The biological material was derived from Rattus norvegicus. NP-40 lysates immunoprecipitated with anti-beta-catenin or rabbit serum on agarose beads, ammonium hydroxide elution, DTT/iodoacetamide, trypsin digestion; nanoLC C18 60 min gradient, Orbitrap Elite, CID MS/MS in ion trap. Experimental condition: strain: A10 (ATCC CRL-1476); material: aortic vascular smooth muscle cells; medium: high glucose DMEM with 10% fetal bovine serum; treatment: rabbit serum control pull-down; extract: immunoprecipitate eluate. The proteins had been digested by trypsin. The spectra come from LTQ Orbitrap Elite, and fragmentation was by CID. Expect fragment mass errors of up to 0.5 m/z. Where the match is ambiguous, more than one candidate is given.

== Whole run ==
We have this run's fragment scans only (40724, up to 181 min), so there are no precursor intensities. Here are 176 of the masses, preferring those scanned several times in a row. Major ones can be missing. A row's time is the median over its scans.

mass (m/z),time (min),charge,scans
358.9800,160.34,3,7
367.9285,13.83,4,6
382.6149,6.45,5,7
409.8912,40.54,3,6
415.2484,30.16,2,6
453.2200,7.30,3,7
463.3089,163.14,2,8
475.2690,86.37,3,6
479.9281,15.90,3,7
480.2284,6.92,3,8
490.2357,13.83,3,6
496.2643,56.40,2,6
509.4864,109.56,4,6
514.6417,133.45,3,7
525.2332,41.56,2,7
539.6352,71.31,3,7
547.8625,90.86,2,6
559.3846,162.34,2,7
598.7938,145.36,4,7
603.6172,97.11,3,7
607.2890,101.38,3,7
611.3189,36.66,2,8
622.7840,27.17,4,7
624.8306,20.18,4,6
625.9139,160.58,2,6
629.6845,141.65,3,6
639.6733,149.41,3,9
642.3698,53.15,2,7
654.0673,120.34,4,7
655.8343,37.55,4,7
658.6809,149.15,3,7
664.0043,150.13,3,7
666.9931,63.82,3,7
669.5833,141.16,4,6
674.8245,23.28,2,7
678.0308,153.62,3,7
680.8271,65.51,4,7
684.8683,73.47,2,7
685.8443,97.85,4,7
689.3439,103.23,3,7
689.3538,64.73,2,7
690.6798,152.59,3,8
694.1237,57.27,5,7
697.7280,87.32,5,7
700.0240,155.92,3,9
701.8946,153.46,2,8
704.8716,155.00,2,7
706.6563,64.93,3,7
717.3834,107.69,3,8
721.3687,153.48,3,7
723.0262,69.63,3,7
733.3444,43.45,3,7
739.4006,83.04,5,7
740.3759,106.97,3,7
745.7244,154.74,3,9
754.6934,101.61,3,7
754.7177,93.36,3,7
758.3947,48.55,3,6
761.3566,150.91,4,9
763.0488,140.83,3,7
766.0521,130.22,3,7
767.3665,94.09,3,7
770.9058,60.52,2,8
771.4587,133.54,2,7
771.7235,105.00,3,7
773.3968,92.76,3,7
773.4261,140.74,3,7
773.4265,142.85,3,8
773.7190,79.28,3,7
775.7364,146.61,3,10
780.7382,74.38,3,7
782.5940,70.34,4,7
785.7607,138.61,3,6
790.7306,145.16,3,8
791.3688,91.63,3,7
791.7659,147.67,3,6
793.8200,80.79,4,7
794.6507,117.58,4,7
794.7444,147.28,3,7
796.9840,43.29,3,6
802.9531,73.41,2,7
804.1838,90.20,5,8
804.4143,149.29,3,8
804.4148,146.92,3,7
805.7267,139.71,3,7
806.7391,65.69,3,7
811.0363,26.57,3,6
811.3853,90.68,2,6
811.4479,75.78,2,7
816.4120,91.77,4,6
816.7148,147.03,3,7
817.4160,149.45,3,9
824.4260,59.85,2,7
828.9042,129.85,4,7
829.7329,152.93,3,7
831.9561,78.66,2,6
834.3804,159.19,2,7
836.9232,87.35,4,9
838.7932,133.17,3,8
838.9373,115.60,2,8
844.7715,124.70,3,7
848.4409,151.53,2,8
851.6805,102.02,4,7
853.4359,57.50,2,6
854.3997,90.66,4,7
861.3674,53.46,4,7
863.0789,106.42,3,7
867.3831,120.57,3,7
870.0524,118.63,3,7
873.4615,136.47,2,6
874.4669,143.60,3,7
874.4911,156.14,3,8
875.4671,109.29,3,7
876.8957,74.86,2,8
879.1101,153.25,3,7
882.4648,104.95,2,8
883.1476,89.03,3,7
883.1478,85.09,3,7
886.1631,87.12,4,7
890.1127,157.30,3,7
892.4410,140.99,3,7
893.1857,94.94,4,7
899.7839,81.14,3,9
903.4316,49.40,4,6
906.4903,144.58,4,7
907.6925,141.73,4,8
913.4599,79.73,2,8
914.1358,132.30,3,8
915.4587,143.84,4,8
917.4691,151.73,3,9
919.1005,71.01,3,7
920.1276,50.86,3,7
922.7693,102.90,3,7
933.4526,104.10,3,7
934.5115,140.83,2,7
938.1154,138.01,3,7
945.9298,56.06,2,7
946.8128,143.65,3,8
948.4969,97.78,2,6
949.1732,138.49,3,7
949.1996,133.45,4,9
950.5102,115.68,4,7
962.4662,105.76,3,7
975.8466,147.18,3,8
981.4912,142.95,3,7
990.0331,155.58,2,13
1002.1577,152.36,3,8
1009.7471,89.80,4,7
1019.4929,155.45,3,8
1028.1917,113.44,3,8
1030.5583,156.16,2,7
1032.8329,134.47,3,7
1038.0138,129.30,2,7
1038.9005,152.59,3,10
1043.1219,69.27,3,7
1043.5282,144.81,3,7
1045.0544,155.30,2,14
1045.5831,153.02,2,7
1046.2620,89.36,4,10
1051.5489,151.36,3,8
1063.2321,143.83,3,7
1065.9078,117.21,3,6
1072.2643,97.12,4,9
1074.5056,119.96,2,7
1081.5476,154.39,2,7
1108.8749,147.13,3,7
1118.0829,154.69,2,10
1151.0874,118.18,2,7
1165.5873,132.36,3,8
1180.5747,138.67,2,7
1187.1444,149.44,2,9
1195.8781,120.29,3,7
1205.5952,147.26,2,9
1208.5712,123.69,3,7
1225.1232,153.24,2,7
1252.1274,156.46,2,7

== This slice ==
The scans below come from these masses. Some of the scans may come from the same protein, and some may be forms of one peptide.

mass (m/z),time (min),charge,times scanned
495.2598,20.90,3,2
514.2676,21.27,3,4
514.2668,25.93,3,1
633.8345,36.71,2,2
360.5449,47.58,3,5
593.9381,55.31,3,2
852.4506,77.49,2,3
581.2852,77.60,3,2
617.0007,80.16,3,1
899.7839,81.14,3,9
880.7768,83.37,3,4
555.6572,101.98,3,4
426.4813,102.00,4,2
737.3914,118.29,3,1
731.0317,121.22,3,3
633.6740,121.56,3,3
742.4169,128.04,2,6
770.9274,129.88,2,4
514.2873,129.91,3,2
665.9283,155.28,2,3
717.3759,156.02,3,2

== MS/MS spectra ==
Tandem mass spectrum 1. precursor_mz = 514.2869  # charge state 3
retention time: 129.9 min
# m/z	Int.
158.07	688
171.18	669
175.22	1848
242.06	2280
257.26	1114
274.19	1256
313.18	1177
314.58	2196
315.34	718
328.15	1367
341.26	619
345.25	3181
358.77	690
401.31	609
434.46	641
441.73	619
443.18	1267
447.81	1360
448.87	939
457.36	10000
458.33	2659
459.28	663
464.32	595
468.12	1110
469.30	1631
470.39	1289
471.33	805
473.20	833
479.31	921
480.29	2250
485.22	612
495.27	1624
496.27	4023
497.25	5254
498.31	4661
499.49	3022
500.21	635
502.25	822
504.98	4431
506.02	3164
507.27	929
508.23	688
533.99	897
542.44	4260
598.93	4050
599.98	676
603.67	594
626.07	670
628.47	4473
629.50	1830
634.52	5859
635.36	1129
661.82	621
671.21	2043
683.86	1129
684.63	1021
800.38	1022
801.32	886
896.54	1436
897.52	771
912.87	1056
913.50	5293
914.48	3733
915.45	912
Marked peaks: y1 +R = 175.22; y2 +V = 274.19; y3 +A = 345.25; y4 +L = 458.33; y6 +LG = 628.47; y8(2+) +WL = 464.32; b6 = 800.38; b7 +L = 913.50; b7(2+) = 457.36; b9(2+) +LG = 542.44; b10(2+) +L = 598.93; b11(2+) +A = 634.52; b12(2+) +V = 683.86; b8-H2O(2+) = 504.98; y4+i = 459.28; y6+i = 629.50; b7+i = 914.48
Interpretation: [Carbamidomethyl]-QEAIDWLLGLAVR
Probability correct: 70%

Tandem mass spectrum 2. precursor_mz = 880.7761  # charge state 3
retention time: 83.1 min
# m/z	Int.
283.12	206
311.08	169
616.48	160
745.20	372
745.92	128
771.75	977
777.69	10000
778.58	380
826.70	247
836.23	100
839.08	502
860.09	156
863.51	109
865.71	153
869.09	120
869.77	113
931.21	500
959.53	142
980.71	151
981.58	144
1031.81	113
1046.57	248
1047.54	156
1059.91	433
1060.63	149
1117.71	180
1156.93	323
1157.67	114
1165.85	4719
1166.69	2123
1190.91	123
Marked peaks: y10 = 1046.57; y17(2+) = 931.21; y20(2+) +GTV = 1059.91; y21(3+) +D = 745.20; y22(2+) +P = 1165.85; y22(3+) = 777.69; y23(3+) +F = 826.70; a2 = 283.12; y22-H2O(3+) or y22-NH3(3+) = 771.75; y10+i = 1047.54
Interpretation: YFPDGTVTWQVDGKPLTTGIETSK
Probability correct: 90%

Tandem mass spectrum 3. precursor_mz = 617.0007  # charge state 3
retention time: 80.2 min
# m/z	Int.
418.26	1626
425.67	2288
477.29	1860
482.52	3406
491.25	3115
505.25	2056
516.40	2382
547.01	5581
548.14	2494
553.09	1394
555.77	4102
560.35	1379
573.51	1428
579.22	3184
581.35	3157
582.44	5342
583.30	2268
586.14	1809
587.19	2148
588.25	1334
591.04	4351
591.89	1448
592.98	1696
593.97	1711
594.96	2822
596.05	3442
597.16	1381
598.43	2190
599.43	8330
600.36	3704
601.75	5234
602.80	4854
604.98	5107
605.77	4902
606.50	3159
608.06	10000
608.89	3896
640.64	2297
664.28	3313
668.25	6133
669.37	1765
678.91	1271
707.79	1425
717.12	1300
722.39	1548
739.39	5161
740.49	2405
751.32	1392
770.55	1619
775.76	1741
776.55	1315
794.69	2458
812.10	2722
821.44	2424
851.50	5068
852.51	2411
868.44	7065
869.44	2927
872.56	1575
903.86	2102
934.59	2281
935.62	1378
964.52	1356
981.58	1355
Marked peaks: y4 = 418.26; y5 +S = 505.25; y6 +Y = 668.25; y7 +A = 739.39; b4 = 599.43; b9(2+) = 555.77; y7-NH3 = 722.39; y9(2+) or b8(2+) = 491.25; y8 or b7 = 868.44; y9-NH3 or b8-NH3 = 964.52; b8 or y9 = 981.58; b4+i = 600.36; y6+i = 669.37; y7+i = 740.49
Interpretation: [Carbamidomethyl]-QLYHLGVIEAYSGLTK
Probability correct: 70%

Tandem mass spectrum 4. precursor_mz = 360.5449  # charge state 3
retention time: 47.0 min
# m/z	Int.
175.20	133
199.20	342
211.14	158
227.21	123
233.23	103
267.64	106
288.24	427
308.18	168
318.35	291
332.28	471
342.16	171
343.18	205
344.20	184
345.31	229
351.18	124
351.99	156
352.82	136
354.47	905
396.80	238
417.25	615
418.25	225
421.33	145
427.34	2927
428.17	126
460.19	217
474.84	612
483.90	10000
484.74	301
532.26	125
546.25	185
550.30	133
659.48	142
Marked peaks: y2 +LR = 288.24; y3 +E = 417.25; y6(2+) +H[Carbamidomethyl]IE = 427.34; y7(2+) +L = 483.90; b5(2+) = 332.28; b6(2+) +E = 396.80; y7-H2O(2+) = 474.84; a2 = 199.20; p-H2O(3+) = 354.47
Interpretation: LLH[Carbamidomethyl]IEELR
Probability correct: 90%

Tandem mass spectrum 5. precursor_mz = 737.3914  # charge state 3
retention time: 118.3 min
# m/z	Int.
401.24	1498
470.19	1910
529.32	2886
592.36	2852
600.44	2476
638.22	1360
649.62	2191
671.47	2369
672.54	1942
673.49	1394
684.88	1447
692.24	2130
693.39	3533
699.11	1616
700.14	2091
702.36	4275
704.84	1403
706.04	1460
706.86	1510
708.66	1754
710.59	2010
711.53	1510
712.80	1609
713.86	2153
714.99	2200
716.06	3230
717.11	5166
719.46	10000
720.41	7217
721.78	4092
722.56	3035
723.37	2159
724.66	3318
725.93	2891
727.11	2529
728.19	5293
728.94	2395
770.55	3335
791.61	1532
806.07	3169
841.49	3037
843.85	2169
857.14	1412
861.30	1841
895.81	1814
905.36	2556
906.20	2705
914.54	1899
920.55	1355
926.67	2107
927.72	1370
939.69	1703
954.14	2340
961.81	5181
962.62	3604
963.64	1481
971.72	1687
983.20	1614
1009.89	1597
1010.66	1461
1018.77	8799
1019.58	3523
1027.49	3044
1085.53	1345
Marked peaks: y3 +ILR = 401.24; y4 +Q = 529.32; y5 +A = 600.44; y6 +A = 671.47; y8 +NE = 914.54; y9 +L = 1027.49; y17(2+) = 895.81; b11(2+) = 592.36; b13(2+) +LN = 706.04; b14(2+) +E = 770.55; b15(2+) +A = 806.07; b17(2+) +AQ = 905.36; b18(2+) +I = 961.81; b19(2+) +L = 1018.77; b7 or b16(2+) = 841.49
Interpretation: [Carbamidomethyl]-HILGFDTGDAVLNEAAQILR
Probability correct: 65%

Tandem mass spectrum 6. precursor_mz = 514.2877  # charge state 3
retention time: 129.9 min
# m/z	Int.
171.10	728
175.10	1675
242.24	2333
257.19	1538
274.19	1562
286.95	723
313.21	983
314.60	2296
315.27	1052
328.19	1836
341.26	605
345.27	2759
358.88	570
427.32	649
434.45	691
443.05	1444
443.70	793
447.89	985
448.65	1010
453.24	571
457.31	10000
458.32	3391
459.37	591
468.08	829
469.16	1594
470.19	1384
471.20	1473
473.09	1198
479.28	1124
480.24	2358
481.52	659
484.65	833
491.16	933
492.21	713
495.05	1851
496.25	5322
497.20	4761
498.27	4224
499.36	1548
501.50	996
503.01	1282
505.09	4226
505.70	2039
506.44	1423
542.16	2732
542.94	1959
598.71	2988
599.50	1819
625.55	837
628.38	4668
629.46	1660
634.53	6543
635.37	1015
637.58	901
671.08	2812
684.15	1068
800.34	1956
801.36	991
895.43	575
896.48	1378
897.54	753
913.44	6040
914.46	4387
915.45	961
Marked peaks: y1 +R = 175.10; y2 +V = 274.19; y3 +A = 345.27; y4 +L = 458.32; y6 +LG = 628.38; y6(2+) = 314.60; b6 = 800.34; b7 +L = 913.44; b7(2+) = 457.31; b10(2+) +LGL = 598.71; b11(2+) +A = 634.53; b12(2+) +V = 684.15; y2-NH3 = 257.19; y3-NH3 = 328.19; b7-H2O = 895.43; b11-H2O(2+) = 625.55; a4 = 471.20; y4+i = 459.37; y6+i = 629.46; b6+i = 801.36; b7+i = 914.46
Interpretation: [Carbamidomethyl]-QEAIDWLLGLAVR
Probability correct: 70%

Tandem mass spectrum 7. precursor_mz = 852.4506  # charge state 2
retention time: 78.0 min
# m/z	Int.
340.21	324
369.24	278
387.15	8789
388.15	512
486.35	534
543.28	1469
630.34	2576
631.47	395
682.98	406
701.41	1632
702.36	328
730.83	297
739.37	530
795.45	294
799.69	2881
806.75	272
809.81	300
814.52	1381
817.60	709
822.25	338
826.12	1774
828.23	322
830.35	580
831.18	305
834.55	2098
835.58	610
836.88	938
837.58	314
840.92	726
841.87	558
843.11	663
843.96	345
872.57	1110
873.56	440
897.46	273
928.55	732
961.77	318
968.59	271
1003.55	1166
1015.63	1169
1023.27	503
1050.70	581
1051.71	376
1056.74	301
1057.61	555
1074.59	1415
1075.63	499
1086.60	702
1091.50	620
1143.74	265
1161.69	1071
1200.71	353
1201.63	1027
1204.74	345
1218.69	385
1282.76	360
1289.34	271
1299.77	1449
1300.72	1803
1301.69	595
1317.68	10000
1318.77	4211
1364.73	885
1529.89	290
Marked peaks: y6 = 630.34; y8 +LE = 872.57; y12 = 1201.63; y13 +Y = 1364.73; y13(2+) = 682.98; y14(2+) +I = 739.37; b3 +LLI = 340.21; b10 = 1074.59; b15 = 1529.89; y9-H2O = 968.59; b4-NH3 = 486.35; b7-NH3 = 701.41; b8-H2O = 814.52; b9-NH3 = 928.55; b10-H2O = 1056.74; b10-NH3 = 1057.61; a11 = 1161.69; a12 = 1218.69; b7-NH3+i = 702.36; y8+i = 873.56; b10+i = 1075.63
Interpretation: LLIYGASNLEDGVPSR
Probability correct: 99%

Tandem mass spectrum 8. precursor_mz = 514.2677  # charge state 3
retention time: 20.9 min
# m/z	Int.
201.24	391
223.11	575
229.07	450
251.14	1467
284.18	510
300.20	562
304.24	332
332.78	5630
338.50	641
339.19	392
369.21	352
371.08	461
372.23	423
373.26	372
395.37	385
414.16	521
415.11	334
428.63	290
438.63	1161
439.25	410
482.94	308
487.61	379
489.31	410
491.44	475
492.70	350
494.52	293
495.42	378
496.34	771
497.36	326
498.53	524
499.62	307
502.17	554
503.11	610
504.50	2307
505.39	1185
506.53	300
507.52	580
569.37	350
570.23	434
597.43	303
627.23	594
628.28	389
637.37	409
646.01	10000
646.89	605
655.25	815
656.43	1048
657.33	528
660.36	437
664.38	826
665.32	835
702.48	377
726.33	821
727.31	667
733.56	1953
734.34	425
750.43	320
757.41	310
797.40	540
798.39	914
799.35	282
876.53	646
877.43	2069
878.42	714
Marked peaks: y5 = 664.38; y5(2+) = 332.78; y7 +PD = 876.53; y7(2+) = 438.63; y10(2+) +STE = 597.43; y11(2+) +P = 646.01; y12(2+) +L = 702.48; b2 +HL = 251.14; b6 = 665.32; b8 +PD = 877.43; a2 = 223.11; b8+i = 878.42
Interpretation: HLPSTEPDPH[Carbamidomethyl]VVR
Probability correct: 70%

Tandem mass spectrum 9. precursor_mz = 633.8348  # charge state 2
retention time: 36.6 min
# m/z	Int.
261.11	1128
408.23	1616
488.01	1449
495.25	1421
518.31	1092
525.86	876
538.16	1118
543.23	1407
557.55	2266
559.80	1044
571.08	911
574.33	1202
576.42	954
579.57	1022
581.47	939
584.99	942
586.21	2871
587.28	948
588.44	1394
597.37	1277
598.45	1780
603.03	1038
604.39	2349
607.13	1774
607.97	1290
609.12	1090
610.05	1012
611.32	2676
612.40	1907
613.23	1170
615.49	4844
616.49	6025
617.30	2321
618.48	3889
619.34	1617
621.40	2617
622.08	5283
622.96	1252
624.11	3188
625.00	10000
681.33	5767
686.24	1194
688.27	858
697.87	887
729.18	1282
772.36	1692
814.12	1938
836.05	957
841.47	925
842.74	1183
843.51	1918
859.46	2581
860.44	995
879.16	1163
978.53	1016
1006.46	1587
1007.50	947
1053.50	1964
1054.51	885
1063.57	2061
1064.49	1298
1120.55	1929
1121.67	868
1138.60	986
Marked peaks: y3 +GGK = 261.11; y4 +F = 408.23; y5 +S = 495.25; y11 = 1053.50; b5 = 538.16; b7 +SF = 772.36; b8 +S = 859.46; b9 +F = 1006.46; b10 +G = 1063.57; b11 +G = 1120.55; b8-H2O = 841.47; a6 = 597.37; a9 = 978.53; p-H2O(2+) = 625.00; b8+i = 860.44; b9+i = 1007.50; y11+i = 1054.51; b10+i = 1064.49; b11+i = 1121.67
Interpretation: [Carbamidomethyl]-RPVGASFSFGGK
Probability correct: 70%

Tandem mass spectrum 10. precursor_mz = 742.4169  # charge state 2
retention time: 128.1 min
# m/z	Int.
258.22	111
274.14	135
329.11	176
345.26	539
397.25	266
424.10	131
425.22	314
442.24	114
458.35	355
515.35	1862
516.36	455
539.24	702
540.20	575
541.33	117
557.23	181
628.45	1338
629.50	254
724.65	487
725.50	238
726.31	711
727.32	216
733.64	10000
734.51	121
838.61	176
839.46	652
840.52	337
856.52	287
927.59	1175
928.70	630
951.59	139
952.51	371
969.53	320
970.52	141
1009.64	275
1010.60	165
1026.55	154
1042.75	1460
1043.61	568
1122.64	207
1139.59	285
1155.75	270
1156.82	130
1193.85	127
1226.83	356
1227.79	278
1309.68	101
Marked peaks: y3 +AVR = 345.26; y4 +L = 458.35; y5 +G = 515.35; y6 +L = 628.45; y8 +WL = 927.59; y9 +D = 1042.75; y10 +I = 1155.75; y11 +A = 1226.83; b4 = 442.24; b7 +DWL = 856.52; b8 +L = 969.53; b9 +G = 1026.55; b10 +L = 1139.59; y7-NH3 = 724.65; b4-NH3 = 425.22; b5-H2O = 539.24; b6-NH3 = 726.31; b7-NH3 = 839.46; b8-NH3 = 952.51; b9-NH3 = 1009.64; b10-NH3 = 1122.64; p-H2O(2+) = 733.64; y5+i = 516.36; y6+i = 629.50; b6-NH3+i = 727.32; b7-NH3+i = 840.52; y8+i = 928.70; b8+i = 970.52; b9-NH3+i = 1010.60; y9+i = 1043.61; y10+i = 1156.82; y11+i = 1227.79
Interpretation: QEAIDWLLGLAVR
Probability correct: 99%

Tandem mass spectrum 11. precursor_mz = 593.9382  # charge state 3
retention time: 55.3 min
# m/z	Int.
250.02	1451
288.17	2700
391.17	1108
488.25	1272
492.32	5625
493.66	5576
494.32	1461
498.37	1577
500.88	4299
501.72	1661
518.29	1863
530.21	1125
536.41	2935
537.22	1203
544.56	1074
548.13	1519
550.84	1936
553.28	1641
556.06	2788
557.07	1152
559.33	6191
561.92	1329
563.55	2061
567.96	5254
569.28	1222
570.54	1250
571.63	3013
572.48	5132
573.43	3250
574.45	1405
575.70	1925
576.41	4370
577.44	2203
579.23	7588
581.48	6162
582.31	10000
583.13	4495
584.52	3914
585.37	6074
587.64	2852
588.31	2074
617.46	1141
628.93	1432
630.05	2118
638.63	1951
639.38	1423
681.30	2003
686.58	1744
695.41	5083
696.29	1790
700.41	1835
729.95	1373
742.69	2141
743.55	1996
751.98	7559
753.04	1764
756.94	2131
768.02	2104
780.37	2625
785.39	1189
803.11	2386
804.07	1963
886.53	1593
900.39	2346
Marked peaks: y5 = 518.29; y6 +Y = 681.30; y7 +V = 780.37; y9(2+) +TN = 498.37; y12(2+) +LD[Cation:Ca]Q = 695.41; y13(2+) +I = 751.98; b3 +NYI = 391.17; b6 +LD[Cation:Ca]Q = 785.39; b8(2+) +TN = 500.88
Interpretation: NYILDQTNVYGSAQR + a calcium ion in place of two protons (+37.947 Da) (site open)
Probability correct: 90%

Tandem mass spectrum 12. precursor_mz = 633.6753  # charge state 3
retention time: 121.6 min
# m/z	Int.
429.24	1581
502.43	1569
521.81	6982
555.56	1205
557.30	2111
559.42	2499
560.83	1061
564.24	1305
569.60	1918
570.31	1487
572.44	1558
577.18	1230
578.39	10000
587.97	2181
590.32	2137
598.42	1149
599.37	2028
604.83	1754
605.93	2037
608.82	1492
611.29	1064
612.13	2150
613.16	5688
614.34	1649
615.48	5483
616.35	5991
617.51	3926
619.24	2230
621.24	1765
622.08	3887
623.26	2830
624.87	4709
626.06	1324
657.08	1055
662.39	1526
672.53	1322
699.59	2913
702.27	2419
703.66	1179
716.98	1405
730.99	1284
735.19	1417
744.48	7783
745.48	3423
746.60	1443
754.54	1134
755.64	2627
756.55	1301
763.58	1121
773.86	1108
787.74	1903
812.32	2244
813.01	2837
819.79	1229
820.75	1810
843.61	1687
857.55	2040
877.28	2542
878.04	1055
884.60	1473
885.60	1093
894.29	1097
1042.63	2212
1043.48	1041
Marked peaks: y8 = 1042.63; y8(2+) = 521.81; y9(2+) +I = 578.39; b5 = 616.35; b6 +Q = 744.48; b7 +I = 857.55; b7(2+) = 429.24; b10(2+) +M[Oxidation]N[Deamidated]E = 624.87; b12(2+) +IV = 730.99; b5-H2O = 598.42; b6+i = 745.48; y8+i = 1043.48
Interpretation: AIKRFQIM[Oxidation]N[Deamidated]EIVYEK
Probability correct: 85%

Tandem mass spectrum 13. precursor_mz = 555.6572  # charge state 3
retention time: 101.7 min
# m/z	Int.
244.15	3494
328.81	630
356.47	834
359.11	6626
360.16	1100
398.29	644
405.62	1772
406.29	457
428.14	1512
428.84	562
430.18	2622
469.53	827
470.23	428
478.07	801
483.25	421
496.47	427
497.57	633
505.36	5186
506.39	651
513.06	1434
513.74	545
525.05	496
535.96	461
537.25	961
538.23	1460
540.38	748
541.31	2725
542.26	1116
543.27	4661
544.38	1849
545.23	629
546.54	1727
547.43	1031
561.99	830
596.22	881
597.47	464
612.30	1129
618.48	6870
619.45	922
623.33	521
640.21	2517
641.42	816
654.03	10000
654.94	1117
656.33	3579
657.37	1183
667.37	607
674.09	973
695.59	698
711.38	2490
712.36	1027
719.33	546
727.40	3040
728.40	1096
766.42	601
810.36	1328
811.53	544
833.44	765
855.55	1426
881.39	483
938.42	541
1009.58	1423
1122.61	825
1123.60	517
Marked peaks: y2 +PK = 244.15; y3 +D = 359.11; y4 +A = 430.18; y5 +I = 543.27; y6 +I = 656.33; y6(2+) = 328.81; y7 +A = 727.40; y8 +Q = 855.55; y9(2+) +V = 478.07; y10(2+) +A = 513.74; y14(2+) = 719.33; b4 = 428.14; b5 +I = 541.31; b6 +V = 640.21; b8 +AV = 810.36; b8(2+) = 405.62; b9 +Q = 938.42; b10 +A = 1009.58; b10(2+) = 505.36; b11 +I = 1122.61; b11(2+) = 561.99; b12(2+) +I = 618.48; b13(2+) +A = 654.03; b6-NH3 = 623.33; a6 = 612.30; b7 or b14(2+) = 711.38; y3+i = 360.16; b5+i = 542.26; y5+i = 544.38; y6+i = 657.37; y7+i = 728.40; b8+i = 811.53; b11+i = 1123.60
Interpretation: INEAIVAVQAIIADPK
Probability correct: 99%

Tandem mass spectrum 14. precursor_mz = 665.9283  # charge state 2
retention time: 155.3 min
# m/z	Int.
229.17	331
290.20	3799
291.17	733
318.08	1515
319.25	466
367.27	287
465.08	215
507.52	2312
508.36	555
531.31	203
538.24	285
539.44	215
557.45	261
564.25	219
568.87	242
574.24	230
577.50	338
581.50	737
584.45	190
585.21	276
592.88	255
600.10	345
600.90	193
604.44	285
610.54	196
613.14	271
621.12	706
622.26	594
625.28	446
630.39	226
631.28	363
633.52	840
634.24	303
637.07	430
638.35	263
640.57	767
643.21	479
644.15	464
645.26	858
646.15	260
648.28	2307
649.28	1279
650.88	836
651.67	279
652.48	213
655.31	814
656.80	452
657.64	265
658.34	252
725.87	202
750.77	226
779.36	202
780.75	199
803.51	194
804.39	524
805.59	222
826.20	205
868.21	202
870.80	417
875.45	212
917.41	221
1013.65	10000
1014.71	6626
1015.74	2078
Marked peaks: no ion series assigned
Interpretation: not identified

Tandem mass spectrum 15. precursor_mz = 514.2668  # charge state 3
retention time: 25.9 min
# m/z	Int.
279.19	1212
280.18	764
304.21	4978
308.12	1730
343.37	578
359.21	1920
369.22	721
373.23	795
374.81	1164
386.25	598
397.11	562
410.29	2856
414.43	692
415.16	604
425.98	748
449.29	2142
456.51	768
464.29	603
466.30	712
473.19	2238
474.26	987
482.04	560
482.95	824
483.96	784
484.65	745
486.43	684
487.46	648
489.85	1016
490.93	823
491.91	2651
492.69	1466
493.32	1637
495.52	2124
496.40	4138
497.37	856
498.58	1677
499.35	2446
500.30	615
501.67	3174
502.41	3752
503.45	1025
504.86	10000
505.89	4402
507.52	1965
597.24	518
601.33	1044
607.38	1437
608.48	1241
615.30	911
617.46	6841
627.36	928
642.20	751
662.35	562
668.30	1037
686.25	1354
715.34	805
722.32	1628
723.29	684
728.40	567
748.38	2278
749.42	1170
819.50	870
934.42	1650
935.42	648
Marked peaks: no ion series assigned
Interpretation: none found

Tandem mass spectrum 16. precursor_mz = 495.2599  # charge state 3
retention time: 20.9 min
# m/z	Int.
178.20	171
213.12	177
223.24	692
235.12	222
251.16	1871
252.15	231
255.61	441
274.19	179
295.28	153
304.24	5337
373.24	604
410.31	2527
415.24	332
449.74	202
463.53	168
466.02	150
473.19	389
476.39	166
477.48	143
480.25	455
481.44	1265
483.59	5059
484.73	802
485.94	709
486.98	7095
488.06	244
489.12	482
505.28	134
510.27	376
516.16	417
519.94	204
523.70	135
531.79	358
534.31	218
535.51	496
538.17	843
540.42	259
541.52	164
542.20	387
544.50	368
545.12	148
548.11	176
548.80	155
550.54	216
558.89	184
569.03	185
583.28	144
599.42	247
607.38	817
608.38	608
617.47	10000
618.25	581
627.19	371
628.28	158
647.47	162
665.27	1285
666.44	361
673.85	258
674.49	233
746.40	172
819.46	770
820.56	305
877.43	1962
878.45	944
Marked peaks: y3 +VVR = 373.24; y4 +H = 510.27; y5 +P = 607.38; y5(2+) = 304.24; y7 +PD = 819.46; y7(2+) = 410.31; y11(2+) = 617.47; y12(2+) +L = 673.85; b2 +HL = 251.16; b6 = 665.27; b8 +PD = 877.43; a2 = 223.24; b6+i = 666.44; y7+i = 820.56; b8+i = 878.45
Interpretation: HLPSTEPDPHVVR
Probability correct: 99%

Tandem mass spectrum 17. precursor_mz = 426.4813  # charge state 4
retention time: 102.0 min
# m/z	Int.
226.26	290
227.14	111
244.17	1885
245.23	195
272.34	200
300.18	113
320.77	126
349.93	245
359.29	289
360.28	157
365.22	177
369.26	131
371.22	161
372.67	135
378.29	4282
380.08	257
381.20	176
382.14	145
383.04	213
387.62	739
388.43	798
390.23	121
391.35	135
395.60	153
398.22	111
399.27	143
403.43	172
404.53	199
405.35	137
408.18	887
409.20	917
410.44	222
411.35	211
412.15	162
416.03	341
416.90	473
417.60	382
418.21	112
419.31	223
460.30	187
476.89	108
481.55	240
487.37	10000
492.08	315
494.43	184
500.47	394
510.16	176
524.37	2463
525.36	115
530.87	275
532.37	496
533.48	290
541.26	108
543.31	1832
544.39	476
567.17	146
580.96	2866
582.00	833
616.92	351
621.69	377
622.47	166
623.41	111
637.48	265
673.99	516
Marked peaks: no ion series assigned
Interpretation: not identified

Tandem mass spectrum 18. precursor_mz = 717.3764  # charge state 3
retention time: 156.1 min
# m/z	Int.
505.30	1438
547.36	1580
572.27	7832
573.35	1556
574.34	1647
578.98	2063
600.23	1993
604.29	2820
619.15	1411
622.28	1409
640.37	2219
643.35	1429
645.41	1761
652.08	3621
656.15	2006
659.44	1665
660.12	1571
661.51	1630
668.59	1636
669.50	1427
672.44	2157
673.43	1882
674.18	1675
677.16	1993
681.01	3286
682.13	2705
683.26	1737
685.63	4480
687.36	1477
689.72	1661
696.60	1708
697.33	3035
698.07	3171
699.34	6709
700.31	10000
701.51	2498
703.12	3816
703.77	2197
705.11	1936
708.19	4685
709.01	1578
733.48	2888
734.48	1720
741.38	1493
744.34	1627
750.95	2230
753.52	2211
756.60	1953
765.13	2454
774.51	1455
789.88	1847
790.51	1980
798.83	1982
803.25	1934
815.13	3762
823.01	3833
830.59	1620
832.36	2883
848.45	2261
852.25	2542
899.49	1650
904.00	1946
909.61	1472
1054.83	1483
Marked peaks: y5 = 572.27; y6 +L = 685.63; y12(2+) = 652.08; y13(2+) +L = 708.19; y14(2+) +L = 765.13; b5 = 622.28; b7 +LL = 848.45; b12(2+) = 698.07; b13(2+) +A = 733.48; b5-H2O = 604.29; y5+i = 573.35
Interpretation: ETYEVLLSFIQAALGDQPR
Probability correct: 90%

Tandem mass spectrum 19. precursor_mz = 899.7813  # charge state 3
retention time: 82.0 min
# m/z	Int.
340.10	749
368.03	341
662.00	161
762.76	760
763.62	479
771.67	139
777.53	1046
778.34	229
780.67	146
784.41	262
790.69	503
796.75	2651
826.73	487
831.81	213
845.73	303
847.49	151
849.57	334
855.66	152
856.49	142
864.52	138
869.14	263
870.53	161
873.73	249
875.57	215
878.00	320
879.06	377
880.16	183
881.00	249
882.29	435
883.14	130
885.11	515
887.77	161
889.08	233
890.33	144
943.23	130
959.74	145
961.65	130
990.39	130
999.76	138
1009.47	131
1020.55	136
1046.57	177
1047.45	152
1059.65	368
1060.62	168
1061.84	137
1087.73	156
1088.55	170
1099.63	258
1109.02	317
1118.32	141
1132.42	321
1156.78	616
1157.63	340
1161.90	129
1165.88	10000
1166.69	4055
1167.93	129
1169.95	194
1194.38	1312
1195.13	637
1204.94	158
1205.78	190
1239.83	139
Marked peaks: y20(2+) = 1059.65; y22(2+) +PD = 1165.88; y22(3+) = 777.53; b2 +[Carbamidomethyl]-YF = 368.03; a2 = 340.10
Interpretation: [Carbamidomethyl]-YFPDGTVTWQVDGKPLTTGIETSK
Probability correct: 20%
Close rivals: YFPDGTVTWQVD[Carbamidomethyl]GKPLTTGIETSK - 15%
Too few site-determining ions to place the modification firmly.

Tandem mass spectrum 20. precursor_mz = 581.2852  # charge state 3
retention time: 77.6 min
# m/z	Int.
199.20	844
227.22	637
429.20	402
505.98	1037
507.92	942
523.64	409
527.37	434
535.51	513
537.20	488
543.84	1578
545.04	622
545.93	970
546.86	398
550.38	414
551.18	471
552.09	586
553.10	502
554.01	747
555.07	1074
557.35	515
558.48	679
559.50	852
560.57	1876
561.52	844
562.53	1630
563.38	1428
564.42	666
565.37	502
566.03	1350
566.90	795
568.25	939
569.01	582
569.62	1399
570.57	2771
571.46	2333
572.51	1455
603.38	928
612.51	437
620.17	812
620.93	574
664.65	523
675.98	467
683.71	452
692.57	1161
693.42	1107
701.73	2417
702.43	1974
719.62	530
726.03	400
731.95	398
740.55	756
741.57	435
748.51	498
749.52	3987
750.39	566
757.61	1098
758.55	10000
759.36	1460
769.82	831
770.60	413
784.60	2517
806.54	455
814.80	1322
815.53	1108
Marked peaks: no ion series assigned
Interpretation: none found

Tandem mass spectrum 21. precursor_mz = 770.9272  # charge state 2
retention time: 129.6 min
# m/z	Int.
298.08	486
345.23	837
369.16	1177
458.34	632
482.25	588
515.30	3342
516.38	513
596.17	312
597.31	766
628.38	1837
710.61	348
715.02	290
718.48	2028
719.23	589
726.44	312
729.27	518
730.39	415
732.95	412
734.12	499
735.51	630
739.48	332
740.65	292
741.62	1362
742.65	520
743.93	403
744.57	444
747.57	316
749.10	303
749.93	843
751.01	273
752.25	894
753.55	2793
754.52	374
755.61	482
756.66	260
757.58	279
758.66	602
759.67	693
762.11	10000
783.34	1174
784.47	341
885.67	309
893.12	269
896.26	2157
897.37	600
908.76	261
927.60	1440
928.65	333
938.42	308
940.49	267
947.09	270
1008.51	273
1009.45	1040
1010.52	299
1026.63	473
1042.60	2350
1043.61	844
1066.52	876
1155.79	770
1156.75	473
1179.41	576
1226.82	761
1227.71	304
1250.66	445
Compared with scan 10, the neutral mass is about 57.02 Da heavier. Shared peaks include scan 10's y3, y4, y5, y6, y8, y9, y10 and y11. Moved by the same mass: scan 10's b8 to 1026.63.
Marked peaks: y3 +AVR = 345.23; y4 +L = 458.34; y5 +G = 515.30; y6 +L = 628.38; y7 +L = 741.62; y8 +W = 927.60; y9 +D = 1042.60; y10 +I = 1155.79; y11 +A = 1226.82; b8 = 1026.63; b2-NH3 = 298.08; b3-NH3 = 369.16; b4-NH3 = 482.25; b5-NH3 = 597.31; b6-NH3 = 783.34; b8-H2O = 1008.51; b8-NH3 = 1009.45; b9-NH3 = 1066.52; b11-NH3 = 1250.66; p-H2O(2+) = 762.11; y5+i = 516.38; y7+i = 742.65; b6-NH3+i = 784.47; y8+i = 928.65; b8-NH3+i = 1010.52; y9+i = 1043.61; y10+i = 1156.75; y11+i = 1227.71
Interpretation: QE[Carbamidomethyl]AIDWLLGLAVR
Probability correct: 50%
Close rivals: [Carbamidomethyl]-QEAIDWLLGLAVR - 15%
Too few site-determining ions to place the modification firmly.

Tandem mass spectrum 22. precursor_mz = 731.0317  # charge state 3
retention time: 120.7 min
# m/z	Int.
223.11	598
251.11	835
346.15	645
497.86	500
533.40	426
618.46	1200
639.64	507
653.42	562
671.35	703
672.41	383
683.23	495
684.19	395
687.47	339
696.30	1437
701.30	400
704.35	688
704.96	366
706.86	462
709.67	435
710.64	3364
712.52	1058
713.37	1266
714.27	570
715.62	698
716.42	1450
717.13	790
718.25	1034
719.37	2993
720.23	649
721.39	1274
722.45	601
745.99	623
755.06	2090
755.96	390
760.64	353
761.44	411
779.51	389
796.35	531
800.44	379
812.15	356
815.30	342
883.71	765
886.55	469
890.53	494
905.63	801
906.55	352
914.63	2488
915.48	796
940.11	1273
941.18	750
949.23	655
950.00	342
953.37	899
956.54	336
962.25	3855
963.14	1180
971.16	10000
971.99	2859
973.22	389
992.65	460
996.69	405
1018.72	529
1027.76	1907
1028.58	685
Marked peaks: y6 = 671.35; y7 +E = 800.44; y13(2+) = 704.35; y14(2+) +T = 755.06; y18(2+) = 971.16; b2 +HI = 251.11; b10(2+) = 533.40; b13(2+) +VLN = 696.30; b15(2+) +EA = 796.35; y6-H2O = 653.42; y17-H2O(2+) = 905.63; y18-H2O(2+) = 962.25; a2 = 223.11; y8 or y17(2+) = 914.63; y9 or y19(2+) = 1027.76; y6+i = 672.41
Interpretation: HILGFDTGDAVLNEAAQILR, carrying a calcium ion in place of two protons (+37.947 Da) at an undetermined site
Probability correct: 90%

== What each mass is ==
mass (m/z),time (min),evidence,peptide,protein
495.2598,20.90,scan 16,HLPSTEPDPHVVR,Hnrnpul1
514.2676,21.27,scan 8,HLPSTEPDPH[Carbamidomethyl]VVR (uncertain),"Hnrnpul1, if the peptide is right"
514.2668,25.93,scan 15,not assigned,-
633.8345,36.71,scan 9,[Carbamidomethyl]-RPVGASFSFGGK (uncertain),"Sec31a, if the peptide is right"
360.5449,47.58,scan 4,LLH[Carbamidomethyl]IEELR,Rtraf
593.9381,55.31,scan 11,"NYILDQTNVYGSAQR plus a calcium ion in place of two protons (+37.947 Da), site not determined",Hnrnpul1
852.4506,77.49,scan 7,LLIYGASNLEDGVPSR,-
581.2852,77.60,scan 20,not assigned,-
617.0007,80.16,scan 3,[Carbamidomethyl]-QLYHLGVIEAYSGLTK (uncertain),"Dhx9, if the peptide is right"
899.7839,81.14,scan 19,[Carbamidomethyl]-YFPDGTVTWQVDGKPLTTGIETSK (only a guess),-
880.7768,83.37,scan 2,YFPDGTVTWQVDGKPLTTGIETSK,-
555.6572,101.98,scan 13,INEAIVAVQAIIADPK,Rtraf
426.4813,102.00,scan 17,not assigned,-
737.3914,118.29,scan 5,[Carbamidomethyl]-HILGFDTGDAVLNEAAQILR (uncertain),"Rtraf, if the peptide is right"
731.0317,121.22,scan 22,HILGFDTGDAVLNEAAQILR + a calcium ion in place of two protons (+37.947 Da) (site open),Rtraf
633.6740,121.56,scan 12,AIKRFQIM[Oxidation]N[Deamidated]EIVYEK,Snrnp200
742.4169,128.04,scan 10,QEAIDWLLGLAVR,Rtraf
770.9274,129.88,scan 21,QE[Carbamidomethyl]AIDWLLGLAVR (uncertain),"Rtraf, if the peptide is right"
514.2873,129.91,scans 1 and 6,[Carbamidomethyl]-QEAIDWLLGLAVR (uncertain),"Rtraf, if the peptide is right"
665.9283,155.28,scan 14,not assigned,-
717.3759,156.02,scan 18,ETYEVLLSFIQAALGDQPR,Snrnp200

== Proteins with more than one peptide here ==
- Scans 4, 10, 13 and 22: 4 peptides of RNA transcription, translation and transport factor protein (Rtraf, Q6QI16). These scans cover residues 111-123, 238-265 and 271-286 of its 296 residues. Scans 1, 5, 6 and 21 may belong here too.
- Scans 11 and 16: 2 peptides of Heterogeneous nuclear ribonucleoprotein U-like 1 (Hnrnpul1, D4A962). These scans cover residues 273-285 and 503-517 of its 860 residues. Scan 8 may belong here too.
- Scans 12 and 18: 2 peptides of U5 small nuclear ribonucleoprotein 200 kDa helicase (Snrnp200, F1LNJ2). These scans cover residues 111-129 and 697-711 of its 2139 residues.